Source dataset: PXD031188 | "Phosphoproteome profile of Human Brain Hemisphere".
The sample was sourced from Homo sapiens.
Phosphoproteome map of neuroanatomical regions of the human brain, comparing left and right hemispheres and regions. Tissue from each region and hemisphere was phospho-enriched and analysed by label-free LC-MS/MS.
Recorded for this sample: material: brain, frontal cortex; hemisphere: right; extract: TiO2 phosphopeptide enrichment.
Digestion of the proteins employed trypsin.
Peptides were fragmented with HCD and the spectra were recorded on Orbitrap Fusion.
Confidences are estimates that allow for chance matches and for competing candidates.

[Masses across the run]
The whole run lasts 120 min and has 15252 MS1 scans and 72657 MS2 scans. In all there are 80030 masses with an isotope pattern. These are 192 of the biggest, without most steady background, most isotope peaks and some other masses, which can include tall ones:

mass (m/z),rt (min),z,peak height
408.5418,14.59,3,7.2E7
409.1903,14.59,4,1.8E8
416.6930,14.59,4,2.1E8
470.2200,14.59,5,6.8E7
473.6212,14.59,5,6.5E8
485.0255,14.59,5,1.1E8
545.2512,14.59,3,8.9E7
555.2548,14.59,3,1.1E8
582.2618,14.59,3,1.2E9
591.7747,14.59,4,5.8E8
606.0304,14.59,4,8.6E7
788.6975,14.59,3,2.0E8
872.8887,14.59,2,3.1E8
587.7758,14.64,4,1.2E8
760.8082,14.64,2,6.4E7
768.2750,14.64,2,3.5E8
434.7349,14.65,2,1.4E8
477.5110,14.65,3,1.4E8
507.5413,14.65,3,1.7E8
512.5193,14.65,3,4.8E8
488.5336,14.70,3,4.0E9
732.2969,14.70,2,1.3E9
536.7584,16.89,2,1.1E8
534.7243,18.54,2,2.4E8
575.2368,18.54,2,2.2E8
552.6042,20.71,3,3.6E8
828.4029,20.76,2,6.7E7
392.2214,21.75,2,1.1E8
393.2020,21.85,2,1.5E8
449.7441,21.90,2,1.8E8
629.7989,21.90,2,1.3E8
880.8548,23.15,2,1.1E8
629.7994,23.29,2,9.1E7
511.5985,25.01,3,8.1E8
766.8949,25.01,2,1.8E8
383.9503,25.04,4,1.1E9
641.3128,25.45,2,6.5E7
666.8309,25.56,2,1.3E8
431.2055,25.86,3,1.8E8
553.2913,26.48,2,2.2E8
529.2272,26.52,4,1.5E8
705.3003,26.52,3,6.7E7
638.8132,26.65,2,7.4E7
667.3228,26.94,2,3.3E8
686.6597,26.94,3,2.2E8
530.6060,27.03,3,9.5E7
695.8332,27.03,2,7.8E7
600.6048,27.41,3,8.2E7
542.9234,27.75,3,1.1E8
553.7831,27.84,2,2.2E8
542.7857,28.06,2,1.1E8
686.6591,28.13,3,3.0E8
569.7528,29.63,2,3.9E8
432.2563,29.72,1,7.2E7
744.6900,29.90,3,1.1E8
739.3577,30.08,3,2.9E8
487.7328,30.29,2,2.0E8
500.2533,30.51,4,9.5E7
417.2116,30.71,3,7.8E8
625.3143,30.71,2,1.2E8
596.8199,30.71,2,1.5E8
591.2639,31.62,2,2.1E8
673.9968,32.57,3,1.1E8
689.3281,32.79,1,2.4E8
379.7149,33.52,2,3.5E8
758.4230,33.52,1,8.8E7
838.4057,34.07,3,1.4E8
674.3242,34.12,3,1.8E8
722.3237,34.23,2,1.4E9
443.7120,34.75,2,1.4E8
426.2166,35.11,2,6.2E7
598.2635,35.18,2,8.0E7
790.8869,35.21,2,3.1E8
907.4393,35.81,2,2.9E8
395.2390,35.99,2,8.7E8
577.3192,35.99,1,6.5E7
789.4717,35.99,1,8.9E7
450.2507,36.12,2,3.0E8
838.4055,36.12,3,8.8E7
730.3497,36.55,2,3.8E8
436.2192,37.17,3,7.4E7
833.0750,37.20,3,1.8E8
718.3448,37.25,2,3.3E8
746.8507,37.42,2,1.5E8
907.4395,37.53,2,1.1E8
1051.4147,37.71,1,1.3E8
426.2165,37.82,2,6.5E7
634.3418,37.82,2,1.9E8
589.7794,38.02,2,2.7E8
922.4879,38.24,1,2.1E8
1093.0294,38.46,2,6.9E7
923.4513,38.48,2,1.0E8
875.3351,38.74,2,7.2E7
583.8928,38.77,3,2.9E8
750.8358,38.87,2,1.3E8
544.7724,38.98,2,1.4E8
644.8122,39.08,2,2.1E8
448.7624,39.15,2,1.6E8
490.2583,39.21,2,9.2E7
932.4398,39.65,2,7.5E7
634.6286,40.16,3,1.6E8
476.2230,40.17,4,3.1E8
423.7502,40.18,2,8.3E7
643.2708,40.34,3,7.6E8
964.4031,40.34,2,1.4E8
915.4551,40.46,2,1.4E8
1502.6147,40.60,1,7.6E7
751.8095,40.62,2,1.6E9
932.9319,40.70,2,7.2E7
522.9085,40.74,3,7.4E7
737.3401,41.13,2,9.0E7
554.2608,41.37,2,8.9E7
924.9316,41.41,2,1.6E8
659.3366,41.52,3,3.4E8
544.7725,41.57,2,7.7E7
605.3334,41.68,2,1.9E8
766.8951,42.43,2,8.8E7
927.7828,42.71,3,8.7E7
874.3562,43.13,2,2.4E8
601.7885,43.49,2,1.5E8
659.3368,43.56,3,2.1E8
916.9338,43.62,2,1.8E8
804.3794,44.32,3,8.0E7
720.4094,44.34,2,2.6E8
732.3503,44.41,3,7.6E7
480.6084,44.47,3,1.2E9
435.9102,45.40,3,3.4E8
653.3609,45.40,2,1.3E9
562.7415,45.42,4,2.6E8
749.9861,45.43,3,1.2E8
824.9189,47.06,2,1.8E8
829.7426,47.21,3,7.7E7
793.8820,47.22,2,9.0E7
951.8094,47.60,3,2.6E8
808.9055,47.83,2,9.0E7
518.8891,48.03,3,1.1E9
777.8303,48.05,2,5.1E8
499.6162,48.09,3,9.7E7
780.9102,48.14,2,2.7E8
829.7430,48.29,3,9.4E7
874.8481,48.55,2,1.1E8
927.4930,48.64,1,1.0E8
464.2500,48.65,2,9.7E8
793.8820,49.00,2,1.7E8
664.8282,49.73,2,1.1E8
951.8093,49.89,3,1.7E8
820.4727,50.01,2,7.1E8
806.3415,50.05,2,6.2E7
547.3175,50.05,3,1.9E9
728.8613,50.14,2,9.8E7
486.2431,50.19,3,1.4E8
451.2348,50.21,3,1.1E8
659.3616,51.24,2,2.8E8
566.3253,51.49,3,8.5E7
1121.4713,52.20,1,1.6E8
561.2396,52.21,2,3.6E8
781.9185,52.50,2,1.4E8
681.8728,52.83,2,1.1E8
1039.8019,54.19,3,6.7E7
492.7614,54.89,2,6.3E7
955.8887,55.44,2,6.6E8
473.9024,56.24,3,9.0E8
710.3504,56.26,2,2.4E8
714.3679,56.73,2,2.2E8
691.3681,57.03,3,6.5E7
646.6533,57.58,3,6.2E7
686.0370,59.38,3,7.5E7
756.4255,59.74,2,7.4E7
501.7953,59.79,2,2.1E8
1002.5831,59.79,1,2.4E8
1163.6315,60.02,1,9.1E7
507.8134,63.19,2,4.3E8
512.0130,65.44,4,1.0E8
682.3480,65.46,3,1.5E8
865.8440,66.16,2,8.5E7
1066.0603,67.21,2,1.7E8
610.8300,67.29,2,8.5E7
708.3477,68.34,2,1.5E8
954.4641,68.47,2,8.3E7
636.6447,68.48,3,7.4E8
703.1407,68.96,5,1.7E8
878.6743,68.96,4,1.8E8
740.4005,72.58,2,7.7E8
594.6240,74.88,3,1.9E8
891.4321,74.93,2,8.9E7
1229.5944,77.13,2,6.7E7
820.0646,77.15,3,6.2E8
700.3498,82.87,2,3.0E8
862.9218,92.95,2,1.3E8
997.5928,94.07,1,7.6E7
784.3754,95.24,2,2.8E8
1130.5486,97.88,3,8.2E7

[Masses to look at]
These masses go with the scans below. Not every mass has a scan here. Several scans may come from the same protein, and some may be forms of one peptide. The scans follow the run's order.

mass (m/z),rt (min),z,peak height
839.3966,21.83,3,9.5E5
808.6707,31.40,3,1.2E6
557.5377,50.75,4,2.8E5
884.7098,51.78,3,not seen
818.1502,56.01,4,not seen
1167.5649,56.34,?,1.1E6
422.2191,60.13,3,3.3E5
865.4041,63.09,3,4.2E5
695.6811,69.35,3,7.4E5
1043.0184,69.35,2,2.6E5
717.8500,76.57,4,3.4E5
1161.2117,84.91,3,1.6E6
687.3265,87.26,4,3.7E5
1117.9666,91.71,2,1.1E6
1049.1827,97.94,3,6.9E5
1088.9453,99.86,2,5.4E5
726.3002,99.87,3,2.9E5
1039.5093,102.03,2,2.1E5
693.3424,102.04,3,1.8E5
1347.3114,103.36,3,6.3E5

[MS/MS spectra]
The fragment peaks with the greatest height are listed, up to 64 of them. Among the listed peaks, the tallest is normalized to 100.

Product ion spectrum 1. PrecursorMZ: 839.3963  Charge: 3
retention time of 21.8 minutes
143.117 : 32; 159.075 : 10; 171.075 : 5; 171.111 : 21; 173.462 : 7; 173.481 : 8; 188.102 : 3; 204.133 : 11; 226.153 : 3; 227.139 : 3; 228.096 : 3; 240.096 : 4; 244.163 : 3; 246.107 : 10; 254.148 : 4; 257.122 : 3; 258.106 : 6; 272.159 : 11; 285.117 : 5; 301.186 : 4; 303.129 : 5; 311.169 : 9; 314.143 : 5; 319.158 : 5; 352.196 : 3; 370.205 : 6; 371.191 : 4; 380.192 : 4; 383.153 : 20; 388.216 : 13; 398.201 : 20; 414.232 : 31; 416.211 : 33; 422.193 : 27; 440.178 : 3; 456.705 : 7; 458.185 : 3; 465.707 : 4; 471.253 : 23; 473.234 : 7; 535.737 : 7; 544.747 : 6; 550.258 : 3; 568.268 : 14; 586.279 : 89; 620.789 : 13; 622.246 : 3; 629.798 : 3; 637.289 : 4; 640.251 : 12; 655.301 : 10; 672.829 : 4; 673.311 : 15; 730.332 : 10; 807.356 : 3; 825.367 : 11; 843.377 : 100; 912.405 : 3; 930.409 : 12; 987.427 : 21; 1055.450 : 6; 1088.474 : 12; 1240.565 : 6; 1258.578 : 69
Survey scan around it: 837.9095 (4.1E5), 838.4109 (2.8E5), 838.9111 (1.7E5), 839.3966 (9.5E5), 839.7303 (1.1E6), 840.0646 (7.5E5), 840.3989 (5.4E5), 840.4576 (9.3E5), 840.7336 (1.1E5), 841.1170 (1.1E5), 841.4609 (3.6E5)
Peak assignments: -
Ranked matches:
1. C[Carbamidomethyl]SQNIT[Phospho]ETQESLSSLNRELVK | 10%
2. VVHLLGSEQQS[Phospho]SVQLWVS[Phospho]FGR | 10%
3. VVHLLGSEQQSS[Phospho]VQLWVS[Phospho]FGR | 10%

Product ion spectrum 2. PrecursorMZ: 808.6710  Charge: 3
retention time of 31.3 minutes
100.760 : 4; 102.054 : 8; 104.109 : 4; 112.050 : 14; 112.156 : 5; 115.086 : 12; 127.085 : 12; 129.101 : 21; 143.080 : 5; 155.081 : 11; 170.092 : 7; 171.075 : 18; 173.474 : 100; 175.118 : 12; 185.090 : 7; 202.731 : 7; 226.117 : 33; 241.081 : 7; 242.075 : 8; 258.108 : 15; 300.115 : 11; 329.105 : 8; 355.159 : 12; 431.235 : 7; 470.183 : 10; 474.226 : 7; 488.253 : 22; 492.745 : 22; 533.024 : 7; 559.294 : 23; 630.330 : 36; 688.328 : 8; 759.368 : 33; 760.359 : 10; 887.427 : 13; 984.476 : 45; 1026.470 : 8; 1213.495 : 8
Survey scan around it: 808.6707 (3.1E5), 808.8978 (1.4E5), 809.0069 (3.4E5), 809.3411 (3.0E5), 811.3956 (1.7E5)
Peak assignments: 102.054 -> E immonium; 175.118 -> y1; 242.075 -> b3-H2O; 329.105 -> b4-H2O; 355.159 -> int EPQ; 431.235 -> y4; 470.183 -> int PDQE; 488.253 -> y5; 492.745 -> y10^2+; 559.294 -> y6; 630.330 -> y7; 759.368 -> y8; 887.427 -> y9; 984.476 -> y10; 1213.495 -> b12-H3PO4
Ranked matches:
1. GSDSES[Phospho]KPDQEAEPQEAAGAQGR | 30%
2. GS[Phospho]DSESKPDQEAEPQEAAGAQGR | 30%
3. GSDS[Phospho]ESKPDQEAEPQEAAGAQGR | 30%

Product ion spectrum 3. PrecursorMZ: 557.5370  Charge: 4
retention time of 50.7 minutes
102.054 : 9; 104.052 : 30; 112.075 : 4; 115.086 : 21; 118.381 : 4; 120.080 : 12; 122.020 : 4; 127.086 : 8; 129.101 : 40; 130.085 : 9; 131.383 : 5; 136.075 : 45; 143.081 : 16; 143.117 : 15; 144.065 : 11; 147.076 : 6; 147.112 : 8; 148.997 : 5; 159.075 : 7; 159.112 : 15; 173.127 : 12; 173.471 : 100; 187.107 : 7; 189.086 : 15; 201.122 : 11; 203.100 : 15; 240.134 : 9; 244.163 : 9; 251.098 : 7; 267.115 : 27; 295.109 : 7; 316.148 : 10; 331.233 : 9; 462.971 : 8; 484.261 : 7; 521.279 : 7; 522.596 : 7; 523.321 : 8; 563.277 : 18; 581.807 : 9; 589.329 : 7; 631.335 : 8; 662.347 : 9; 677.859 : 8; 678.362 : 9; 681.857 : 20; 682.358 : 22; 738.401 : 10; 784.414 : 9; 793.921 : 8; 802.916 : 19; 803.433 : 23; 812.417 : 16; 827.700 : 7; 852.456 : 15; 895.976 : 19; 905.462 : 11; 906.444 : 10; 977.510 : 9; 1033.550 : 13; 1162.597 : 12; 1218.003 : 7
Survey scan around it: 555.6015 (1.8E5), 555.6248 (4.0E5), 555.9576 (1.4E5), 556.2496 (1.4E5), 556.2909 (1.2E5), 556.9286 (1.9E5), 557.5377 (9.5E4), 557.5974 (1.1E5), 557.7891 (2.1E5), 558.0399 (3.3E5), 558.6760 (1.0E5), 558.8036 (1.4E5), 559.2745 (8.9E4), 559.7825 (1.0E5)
Peak assignments: 102.054 -> E immonium; 104.052 -> M immonium; 115.086 -> a2; 136.075 -> Y immonium; 143.081 -> b2; 316.148 -> int SVE; 522.596 -> b14^3+; 563.277 -> y5; 581.807 -> y10^2+; 631.335 -> y11^2+; 662.347 -> y6; 681.857 -> y12^2+; 682.358 -> y12^2+ M+1; 738.401 -> y13^2+; 793.921 -> y14-H2O^2+; 802.916 -> y14^2+; 852.456 -> y15^2+; 895.976 -> y16^2+; 905.462 -> y8; 977.510 -> y17^2+; 1033.550 -> y9; 1162.597 -> y10
Ranked matches:
1. AAMYSVEITVEKDKVTGETR | 99%

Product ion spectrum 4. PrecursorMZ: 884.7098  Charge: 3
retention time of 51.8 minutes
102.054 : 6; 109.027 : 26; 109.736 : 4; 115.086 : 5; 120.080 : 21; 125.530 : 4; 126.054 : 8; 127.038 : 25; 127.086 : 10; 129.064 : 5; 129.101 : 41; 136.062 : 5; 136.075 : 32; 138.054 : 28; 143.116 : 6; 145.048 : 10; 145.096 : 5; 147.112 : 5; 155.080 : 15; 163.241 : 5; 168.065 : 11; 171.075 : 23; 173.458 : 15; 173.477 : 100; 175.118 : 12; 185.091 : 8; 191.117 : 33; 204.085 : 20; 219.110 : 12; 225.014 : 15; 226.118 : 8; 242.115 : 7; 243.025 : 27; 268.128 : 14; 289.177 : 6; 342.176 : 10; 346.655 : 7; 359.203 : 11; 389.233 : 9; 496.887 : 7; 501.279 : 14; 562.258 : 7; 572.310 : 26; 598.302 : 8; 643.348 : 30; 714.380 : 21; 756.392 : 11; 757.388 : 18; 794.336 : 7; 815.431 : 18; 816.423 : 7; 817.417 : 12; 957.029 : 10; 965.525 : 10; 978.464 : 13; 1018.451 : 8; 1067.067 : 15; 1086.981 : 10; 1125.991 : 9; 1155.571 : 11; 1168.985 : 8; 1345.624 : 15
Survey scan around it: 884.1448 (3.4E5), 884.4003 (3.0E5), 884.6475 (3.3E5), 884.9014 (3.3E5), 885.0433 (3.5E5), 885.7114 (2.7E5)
Peak assignments: 102.054 -> E immonium; 120.080 -> F immonium; 136.075 -> Y immonium; 175.118 -> y1; 191.117 -> a2; 219.110 -> b2; 342.176 -> y3-NH3; 359.203 -> y3; 501.279 -> y5; 572.310 -> y6; 643.348 -> y7; 714.380 -> y8; 815.431 -> y9; 1086.981 -> y23-H3PO4^2+; 1345.624 -> y15
Ranked matches:
1. AFYGS[Phospho]EEDEAKGAGSEETAAAAAPSR | 70%
2. AFYGSEEDEAKGAGS[Phospho]EETAAAAAPSR | 10%
3. AFY[Phospho]GSEEDEAKGAGSEETAAAAAPSR | 10%

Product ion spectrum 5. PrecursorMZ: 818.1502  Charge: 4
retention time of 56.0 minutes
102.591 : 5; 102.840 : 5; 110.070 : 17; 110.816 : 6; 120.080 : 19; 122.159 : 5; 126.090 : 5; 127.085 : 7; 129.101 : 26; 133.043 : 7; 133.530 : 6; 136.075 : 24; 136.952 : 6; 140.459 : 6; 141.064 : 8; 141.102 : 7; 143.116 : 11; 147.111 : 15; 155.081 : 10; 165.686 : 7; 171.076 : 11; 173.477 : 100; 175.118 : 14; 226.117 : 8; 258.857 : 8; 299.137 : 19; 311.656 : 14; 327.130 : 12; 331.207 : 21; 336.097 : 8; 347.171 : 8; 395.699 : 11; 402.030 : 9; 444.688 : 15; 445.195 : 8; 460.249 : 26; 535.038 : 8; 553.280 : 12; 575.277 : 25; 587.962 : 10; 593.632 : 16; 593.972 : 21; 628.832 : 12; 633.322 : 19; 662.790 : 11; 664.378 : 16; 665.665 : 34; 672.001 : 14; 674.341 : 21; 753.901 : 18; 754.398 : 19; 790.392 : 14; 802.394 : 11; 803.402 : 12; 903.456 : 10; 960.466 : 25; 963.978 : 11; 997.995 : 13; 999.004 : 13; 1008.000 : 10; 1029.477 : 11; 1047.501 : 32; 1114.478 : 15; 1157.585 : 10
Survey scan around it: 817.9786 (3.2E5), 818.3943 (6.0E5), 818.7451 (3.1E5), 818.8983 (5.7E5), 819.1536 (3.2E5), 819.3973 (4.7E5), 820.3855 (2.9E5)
Peak assignments: 110.070 -> H immonium; 120.080 -> F immonium; 175.118 -> y1; 331.207 -> y3; 460.249 -> y4; 575.277 -> y5; 674.341 -> y6; 802.394 -> y7; 903.456 -> y8; 960.466 -> y9; 1029.477 -> y10-H2O; 1047.501 -> y10
Ranked matches:
1. GS[Phospho]PTRPNPPVRNLHQSGFSLSGTQVDEGVR | 35%
2. GSPTRPNPPVRNLHQS[Phospho]GFSLSGTQVDEGVR | 25%
3. GSPTRPNPPVRNLHQSGFS[Phospho]LSGTQVDEGVR | 20%
4. GSPT[Phospho]RPNPPVRNLHQSGFSLSGTQVDEGVR | 5%

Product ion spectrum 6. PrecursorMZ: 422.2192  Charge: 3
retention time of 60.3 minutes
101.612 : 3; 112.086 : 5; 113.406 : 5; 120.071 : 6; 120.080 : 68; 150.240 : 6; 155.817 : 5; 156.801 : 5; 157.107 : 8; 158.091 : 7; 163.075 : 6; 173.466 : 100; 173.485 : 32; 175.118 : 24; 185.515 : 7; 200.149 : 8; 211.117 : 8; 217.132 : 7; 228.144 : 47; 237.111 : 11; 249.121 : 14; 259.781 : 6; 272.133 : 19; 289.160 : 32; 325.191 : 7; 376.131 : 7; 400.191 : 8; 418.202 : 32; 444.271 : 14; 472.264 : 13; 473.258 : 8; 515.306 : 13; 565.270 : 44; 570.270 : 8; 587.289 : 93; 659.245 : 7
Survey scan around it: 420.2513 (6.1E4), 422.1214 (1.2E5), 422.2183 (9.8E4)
Peak assignments: 112.086 -> R-NH3 immonium; 120.080 -> F immonium; 157.107 -> y1-H2O; 158.091 -> y1-NH3; 175.118 -> y1; 200.149 -> a2; 211.117 -> b2-NH3; 228.144 -> b2; 272.133 -> y2-NH3; 289.160 -> y2; 400.191 -> y3-H2O; 418.202 -> y3; 444.271 -> a4; 472.264 -> b4; 565.270 -> y4; 587.289 -> b5
Ranked matches:
1. RAPFDLFENR | 99%

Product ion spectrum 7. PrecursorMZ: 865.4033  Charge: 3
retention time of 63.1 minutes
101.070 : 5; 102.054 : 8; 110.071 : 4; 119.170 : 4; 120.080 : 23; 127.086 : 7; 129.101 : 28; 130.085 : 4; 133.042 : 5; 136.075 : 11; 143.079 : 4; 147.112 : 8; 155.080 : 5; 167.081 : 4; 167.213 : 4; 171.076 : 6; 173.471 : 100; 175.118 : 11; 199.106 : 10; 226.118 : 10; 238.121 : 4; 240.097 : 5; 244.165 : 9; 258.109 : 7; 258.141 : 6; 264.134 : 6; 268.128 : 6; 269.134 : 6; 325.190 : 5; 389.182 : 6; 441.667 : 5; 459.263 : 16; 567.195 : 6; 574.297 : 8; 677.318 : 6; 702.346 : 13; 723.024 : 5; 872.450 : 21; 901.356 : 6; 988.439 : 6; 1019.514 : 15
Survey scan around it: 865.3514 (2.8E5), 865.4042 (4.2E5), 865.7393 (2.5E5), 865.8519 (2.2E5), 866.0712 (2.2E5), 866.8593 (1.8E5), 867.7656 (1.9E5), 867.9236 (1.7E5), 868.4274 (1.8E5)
Peak assignments: 101.070 -> Q immonium; 102.054 -> E immonium; 120.080 -> F immonium; 175.118 -> y1; 389.182 -> b3; 459.263 -> y4; 702.346 -> y6; 872.450 -> y8; 1019.514 -> y9
Ranked matches:
1. MKEPSS[Phospho]PPPAPTSSTFGLQDGNLR | 40%
2. MKEPSSPPPAPTS[Phospho]STFGLQDGNLR | 15%
3. MKEPS[Phospho]SPPPAPTSSTFGLQDGNLR | 15%
4. MKEPSSPPPAPTSS[Phospho]TFGLQDGNLR | 10%

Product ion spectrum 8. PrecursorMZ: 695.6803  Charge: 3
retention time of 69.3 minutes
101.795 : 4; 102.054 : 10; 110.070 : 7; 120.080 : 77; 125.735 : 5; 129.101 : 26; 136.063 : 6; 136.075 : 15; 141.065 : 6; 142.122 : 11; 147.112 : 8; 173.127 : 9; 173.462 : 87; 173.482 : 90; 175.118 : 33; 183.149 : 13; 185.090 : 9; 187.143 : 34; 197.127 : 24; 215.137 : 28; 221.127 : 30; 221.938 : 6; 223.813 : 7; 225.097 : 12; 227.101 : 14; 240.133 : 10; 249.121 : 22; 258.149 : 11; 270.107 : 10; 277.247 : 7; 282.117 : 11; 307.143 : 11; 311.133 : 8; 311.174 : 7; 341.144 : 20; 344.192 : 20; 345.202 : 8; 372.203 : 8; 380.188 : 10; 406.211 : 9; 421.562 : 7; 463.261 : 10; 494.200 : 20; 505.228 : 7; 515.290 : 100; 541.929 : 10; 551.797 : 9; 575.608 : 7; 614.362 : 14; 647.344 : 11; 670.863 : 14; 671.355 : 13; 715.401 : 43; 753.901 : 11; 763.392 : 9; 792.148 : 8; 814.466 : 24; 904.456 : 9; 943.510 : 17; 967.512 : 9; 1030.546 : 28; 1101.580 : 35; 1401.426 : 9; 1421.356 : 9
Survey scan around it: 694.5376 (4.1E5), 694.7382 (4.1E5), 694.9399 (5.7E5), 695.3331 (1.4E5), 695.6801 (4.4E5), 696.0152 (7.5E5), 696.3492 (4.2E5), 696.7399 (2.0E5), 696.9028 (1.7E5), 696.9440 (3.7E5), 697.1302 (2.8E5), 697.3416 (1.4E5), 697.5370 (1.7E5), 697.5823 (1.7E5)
Peak assignments: 102.054 -> E immonium; 120.080 -> F immonium; 175.118 -> y1; 185.090 -> int PS; 187.143 -> a2; 197.127 -> b2-H2O; 215.137 -> b2; 221.127 -> int TF-CO; 249.121 -> int TF; 258.149 -> y4^2+; 344.192 -> b3-H2O; 463.261 -> b4; 515.290 -> y4; 614.362 -> y5; 647.344 -> b6; 670.863 -> y13-H3PO4^2+; 715.401 -> y6; 814.466 -> y7; 943.510 -> y8; 1030.546 -> y9; 1101.580 -> y10
Ranked matches:
1. ITFTPSS[Phospho]GIASEVTVPKDR | 85%
2. ITFTPS[Phospho]SGIASEVTVPKDR | 10%
3. ITFT[Phospho]PSSGIASEVTVPKDR | 5%

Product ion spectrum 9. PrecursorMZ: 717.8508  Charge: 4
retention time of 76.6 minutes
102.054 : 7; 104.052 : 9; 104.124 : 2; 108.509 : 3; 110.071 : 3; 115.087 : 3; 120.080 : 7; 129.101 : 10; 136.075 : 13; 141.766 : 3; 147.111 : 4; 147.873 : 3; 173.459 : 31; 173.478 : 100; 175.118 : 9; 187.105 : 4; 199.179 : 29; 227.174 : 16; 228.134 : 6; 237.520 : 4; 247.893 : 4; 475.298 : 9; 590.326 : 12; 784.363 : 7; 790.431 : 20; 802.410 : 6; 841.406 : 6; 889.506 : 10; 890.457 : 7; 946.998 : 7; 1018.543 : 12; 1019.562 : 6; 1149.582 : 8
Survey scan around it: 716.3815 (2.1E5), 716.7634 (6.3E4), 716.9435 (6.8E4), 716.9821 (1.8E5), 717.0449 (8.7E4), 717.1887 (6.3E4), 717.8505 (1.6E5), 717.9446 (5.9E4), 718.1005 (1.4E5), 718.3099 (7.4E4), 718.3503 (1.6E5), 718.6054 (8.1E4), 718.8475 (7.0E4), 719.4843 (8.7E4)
Peak assignments: 102.054 -> E immonium; 104.052 -> M immonium; 136.075 -> Y immonium; 175.118 -> y1; 199.179 -> a2; 227.174 -> b2; 475.298 -> y4; 590.326 -> y5; 790.431 -> y7; 889.506 -> y8; 1018.543 -> y9; 1149.582 -> y10
Ranked matches:
1. LILNYSPRDEEEEMMEVSLDATKR | 90%

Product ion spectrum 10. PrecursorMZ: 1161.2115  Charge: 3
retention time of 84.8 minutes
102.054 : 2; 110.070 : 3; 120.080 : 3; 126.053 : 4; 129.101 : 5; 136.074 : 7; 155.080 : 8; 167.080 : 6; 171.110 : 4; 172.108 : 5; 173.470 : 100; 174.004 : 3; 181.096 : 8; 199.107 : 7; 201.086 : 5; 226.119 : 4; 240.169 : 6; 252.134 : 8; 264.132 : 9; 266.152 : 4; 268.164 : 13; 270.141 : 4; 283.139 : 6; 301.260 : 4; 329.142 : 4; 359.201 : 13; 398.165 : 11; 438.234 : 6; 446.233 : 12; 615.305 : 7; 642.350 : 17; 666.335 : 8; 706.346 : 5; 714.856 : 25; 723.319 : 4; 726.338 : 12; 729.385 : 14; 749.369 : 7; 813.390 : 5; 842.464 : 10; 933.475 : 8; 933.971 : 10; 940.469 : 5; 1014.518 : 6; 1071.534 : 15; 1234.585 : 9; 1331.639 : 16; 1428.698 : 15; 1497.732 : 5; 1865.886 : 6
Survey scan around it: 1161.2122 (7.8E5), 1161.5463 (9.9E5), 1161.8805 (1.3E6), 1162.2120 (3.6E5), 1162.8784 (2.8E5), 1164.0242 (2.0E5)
Peak assignments: 136.074 -> Y immonium; 155.080 -> int PG; 171.110 -> int GL; 181.096 -> int PT-H2O; 199.107 -> int PT; 226.119 -> int QP; 252.134 -> int PTA-H2O; 268.164 -> int PGL; 270.141 -> int PTA; 283.139 -> int PGQ; 329.142 -> b4; 359.201 -> y3; 398.165 -> int PGQD; 446.233 -> y4; 642.350 -> y6; 666.335 -> y13^2+; 706.346 -> b7; 714.856 -> y14^2+; 729.385 -> y7; 749.369 -> y15-H3PO4^2+; 842.464 -> y8; 933.475 -> y19-H3PO4^2+; 933.971 -> y19-H3PO4^2+ M+1; 940.469 -> y9-NH3; 1014.518 -> y10; 1071.534 -> y11; 1234.585 -> y12; 1331.639 -> y13; 1428.698 -> y14; 1497.732 -> y15-H3PO4
Ranked matches:
1. SSPGLYTSPGQDSLQPTAVS[Phospho]PPYGGDISPVSPSR | 85%

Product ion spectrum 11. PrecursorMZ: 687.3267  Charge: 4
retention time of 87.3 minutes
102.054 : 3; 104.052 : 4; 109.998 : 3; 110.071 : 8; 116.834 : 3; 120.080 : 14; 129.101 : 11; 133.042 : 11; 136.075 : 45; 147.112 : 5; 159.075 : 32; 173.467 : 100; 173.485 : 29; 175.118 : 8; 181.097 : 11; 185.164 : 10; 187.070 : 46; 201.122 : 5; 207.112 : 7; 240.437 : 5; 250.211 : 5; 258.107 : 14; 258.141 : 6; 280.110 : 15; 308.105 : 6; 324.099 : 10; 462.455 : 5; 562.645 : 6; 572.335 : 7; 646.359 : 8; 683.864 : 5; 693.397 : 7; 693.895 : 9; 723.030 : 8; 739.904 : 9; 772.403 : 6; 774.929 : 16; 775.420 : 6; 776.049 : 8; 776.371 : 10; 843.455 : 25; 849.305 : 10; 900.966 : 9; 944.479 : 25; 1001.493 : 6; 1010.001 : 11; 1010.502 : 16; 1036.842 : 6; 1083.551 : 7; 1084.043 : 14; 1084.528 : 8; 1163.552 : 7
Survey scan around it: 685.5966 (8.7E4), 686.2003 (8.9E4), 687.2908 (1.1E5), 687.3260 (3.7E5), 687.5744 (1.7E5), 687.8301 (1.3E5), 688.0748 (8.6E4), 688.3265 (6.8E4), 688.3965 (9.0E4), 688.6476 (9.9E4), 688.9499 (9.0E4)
Peak assignments: 102.054 -> E immonium; 104.052 -> M immonium; 110.071 -> H immonium; 120.080 -> F immonium; 133.042 -> C(cam) immonium; 136.075 -> Y immonium; 159.075 -> a2; 175.118 -> y1; 187.070 -> b2; 258.107 -> b3; 280.110 -> int C[Carbamidomethyl]F-CO; 308.105 -> int C[Carbamidomethyl]F; 324.099 -> int YC[Carbamidomethyl]; 562.645 -> y14^3+; 572.335 -> y10^2+; 646.359 -> y6; 693.397 -> y12^2+; 693.895 -> y12^2+ M+1; 774.929 -> y13^2+; 775.420 -> y7; 776.049 -> y19^3+; 843.455 -> y14^2+; 900.966 -> y15^2+; 944.479 -> y16^2+; 1001.493 -> y17-NH3^2+; 1010.001 -> y17^2+; 1010.502 -> y17^2+ M+1; 1083.551 -> y18^2+; 1163.552 -> y19^2+
Ranked matches:
1. DAAYC[Carbamidomethyl]FMSDHYLEVLREPAVFGR | 99%

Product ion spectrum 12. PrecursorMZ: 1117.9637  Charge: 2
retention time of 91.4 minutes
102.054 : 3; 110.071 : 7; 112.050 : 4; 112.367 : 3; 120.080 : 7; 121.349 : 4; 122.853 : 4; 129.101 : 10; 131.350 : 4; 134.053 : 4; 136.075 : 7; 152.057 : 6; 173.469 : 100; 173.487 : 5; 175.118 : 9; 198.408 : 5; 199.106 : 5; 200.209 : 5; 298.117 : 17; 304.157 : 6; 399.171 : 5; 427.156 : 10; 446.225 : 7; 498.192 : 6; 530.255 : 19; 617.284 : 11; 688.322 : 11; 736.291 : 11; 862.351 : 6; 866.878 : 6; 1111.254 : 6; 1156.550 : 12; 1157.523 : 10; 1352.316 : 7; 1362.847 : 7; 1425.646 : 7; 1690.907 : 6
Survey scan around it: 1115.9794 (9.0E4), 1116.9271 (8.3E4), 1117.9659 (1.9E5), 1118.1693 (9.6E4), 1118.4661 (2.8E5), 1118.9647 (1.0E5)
Peak assignments: 102.054 -> E immonium; 175.118 -> y1; 298.117 -> b2; 304.157 -> y2; 399.171 -> a3; 427.156 -> b3; 498.192 -> b4; 530.255 -> y4; 617.284 -> y5; 688.322 -> y6; 1156.550 -> y10
Ranked matches:
1. [Gln->pyro-Glu]-QWEAGSAGAAS[Phospho]PEELASPEER | 80%
2. [Gln->pyro-Glu]-QWEAGS[Phospho]AGAASPEELASPEER | 5%

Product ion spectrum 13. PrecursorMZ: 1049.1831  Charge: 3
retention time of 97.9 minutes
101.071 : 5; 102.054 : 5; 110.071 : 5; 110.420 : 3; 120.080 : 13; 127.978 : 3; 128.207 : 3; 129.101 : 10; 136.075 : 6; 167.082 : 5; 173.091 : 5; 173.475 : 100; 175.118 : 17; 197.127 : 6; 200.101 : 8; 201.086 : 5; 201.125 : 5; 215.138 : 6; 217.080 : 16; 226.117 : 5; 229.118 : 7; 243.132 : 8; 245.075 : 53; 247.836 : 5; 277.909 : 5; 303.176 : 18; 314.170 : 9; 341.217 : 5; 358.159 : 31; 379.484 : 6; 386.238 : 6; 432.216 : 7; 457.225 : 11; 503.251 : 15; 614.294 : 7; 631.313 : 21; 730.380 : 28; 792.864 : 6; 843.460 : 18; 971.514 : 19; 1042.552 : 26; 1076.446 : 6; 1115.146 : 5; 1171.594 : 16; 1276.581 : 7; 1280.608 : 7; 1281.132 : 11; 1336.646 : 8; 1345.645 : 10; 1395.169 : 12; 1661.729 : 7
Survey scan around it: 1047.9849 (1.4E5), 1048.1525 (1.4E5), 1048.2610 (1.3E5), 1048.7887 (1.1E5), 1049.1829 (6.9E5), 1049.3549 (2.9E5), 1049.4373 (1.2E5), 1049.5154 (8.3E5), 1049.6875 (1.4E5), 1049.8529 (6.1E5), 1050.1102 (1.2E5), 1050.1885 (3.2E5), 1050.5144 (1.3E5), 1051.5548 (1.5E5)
Peak assignments: 101.071 -> Q immonium; 102.054 -> E immonium; 120.080 -> F immonium; 173.091 -> int EA-CO; 175.118 -> y1; 200.101 -> int AQ; 201.086 -> int EA; 215.138 -> int EL-CO; 217.080 -> a2; 229.118 -> int VE; 243.132 -> int EL; 245.075 -> b2; 303.176 -> y2; 314.170 -> int LEA; 341.217 -> int QLV; 358.159 -> b3; 432.216 -> y3; 457.225 -> b4; 503.251 -> y4; 614.294 -> y5-NH3; 631.313 -> y5; 730.380 -> y6; 843.460 -> y7; 971.514 -> y8; 1042.552 -> y9; 1171.594 -> y10; 1280.608 -> y22^2+; 1336.646 -> y23-NH3^2+; 1661.729 -> b14
Ranked matches:
1. DELVEFQEGSRELEAELEAQLVQAEQR | 99%

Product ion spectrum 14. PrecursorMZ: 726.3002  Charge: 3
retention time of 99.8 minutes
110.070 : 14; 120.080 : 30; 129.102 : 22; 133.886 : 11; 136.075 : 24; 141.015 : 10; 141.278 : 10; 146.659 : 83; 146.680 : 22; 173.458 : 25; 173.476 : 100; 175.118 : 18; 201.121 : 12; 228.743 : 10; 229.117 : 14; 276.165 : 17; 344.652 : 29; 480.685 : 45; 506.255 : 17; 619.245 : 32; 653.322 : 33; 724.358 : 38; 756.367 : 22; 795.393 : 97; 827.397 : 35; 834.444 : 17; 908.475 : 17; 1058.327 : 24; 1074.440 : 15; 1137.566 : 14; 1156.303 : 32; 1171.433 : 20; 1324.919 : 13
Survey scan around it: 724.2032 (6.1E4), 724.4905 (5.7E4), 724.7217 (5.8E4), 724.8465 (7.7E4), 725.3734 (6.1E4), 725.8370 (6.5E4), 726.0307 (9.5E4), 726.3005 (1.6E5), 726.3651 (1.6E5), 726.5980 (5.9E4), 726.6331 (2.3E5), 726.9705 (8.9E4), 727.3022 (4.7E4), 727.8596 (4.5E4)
Peak assignments: 110.070 -> H immonium; 120.080 -> F immonium; 175.118 -> y1; 276.165 -> y2; 506.255 -> y4; 653.322 -> y5; 724.358 -> y6; 795.393 -> y7; 908.475 -> y8; 1058.327 -> b9-H3PO4; 1156.303 -> b9; 1171.433 -> b10-H3PO4
Ranked matches:
1. HIDDS[Phospho]S[Phospho]PEDLIAAFTETR | 90%

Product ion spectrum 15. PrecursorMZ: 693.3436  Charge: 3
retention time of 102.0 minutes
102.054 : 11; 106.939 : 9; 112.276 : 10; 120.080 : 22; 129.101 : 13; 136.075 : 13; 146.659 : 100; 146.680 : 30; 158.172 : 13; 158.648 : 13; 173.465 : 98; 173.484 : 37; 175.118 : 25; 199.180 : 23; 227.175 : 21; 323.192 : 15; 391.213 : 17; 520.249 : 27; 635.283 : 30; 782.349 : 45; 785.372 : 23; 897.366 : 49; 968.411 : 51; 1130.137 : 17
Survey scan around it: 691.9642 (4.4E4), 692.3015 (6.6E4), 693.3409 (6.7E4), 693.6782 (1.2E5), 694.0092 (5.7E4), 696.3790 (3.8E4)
Peak assignments: 102.054 -> E immonium; 120.080 -> F immonium; 175.118 -> y1; 199.180 -> a2; 227.175 -> b2; 391.213 -> y3; 520.249 -> y4; 635.283 -> y5; 782.349 -> y6; 897.366 -> y7; 968.411 -> y8
Ranked matches:
1. ILLDQVEEAVADFDECIR | 90%

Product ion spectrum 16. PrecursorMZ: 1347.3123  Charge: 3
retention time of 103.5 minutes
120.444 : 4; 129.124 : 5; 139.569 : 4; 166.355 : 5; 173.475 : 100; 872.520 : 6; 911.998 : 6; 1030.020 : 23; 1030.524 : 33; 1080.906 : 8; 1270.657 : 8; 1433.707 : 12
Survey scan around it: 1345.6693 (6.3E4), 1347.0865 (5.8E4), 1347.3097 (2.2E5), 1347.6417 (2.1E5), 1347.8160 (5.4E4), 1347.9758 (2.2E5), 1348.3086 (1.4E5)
Peak assignments: 872.520 -> y8; 1030.020 -> y20^2+; 1030.524 -> y20^2+ M+1; 1270.657 -> y12; 1433.707 -> y13
Ranked matches:
1. VWLEDPAS[Phospho]PEEPGEPAPVPPGFGAVYGEPDLVLEVSGR with an M+1 precursor | 60%

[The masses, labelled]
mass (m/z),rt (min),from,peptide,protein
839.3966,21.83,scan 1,C[Carbamidomethyl]SQNIT[Phospho]ETQESLSSLNRELVK (only a guess),-
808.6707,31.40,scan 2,GSDSES[Phospho]KPDQEAEPQEAAGAQGR (site uncertain),EPB41L3
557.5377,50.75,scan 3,AAMYSVEITVEKDKVTGETR,PALM
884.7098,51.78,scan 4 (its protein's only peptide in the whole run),AFYGS[Phospho]EEDEAKGAGSEETAAAAAPSR (site uncertain),AP3B2 (rests on one peptide)
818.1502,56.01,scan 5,GS[Phospho]PTRPNPPVRNLHQSGFSLSGTQVDEGVR (site uncertain),DPYSL3
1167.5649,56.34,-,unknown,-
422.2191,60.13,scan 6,RAPFDLFENR,HSP90AA1
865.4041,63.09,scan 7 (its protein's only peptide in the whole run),MKEPSS[Phospho]PPPAPTSSTFGLQDGNLR (only a guess),"CHCHD6, if the peptide is right (rests on one peptide)"
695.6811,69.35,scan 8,ITFTPSS[Phospho]GIASEVTVPKDR (site uncertain),TNR
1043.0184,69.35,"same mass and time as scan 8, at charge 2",ITFTPSS[Phospho]GIASEVTVPKDR (site uncertain),TNR
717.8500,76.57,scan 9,LILNYSPRDEEEEMMEVSLDATKR,TNR
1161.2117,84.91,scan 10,SSPGLYTSPGQDSLQPTAVS[Phospho]PPYGGDISPVSPSR,SYNPO
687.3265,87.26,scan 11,DAAYC[Carbamidomethyl]FMSDHYLEVLREPAVFGR,KBTBD11
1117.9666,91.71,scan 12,[Gln->pyro-Glu]-QWEAGSAGAAS[Phospho]PEELASPEER (site uncertain),KBTBD11
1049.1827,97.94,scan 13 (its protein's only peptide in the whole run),DELVEFQEGSRELEAELEAQLVQAEQR,NDEL1 (rests on one peptide)
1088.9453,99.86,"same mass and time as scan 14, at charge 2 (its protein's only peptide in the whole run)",HIDDS[Phospho]S[Phospho]PEDLIAAFTETR,RTN3 (rests on one peptide)
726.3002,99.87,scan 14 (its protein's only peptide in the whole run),HIDDS[Phospho]S[Phospho]PEDLIAAFTETR,RTN3 (rests on one peptide)
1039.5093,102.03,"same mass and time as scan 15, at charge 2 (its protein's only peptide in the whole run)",ILLDQVEEAVADFDECIR,TOMM70 (rests on one peptide)
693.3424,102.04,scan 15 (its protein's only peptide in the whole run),ILLDQVEEAVADFDECIR,TOMM70 (rests on one peptide)
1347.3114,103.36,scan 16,VWLEDPAS[Phospho]PEEPGEPAPVPPGFGAVYGEPDLVLEVSGR with an M+1 precursor (uncertain),"KBTBD11, if the peptide is right"

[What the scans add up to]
- Scans 8 and 9: 2 peptides of Tenascin-R (TNR, Q92752). These scans cover residues 718-736 and 804-827 of its 1358 residues.
- Scans 11 and 12: 2 peptides of Kelch repeat and BTB domain-containing protein 11 (KBTBD11, O94819). These scans cover residues 77-97 and 253-275 of its 623 residues. Scan 16 may belong here too.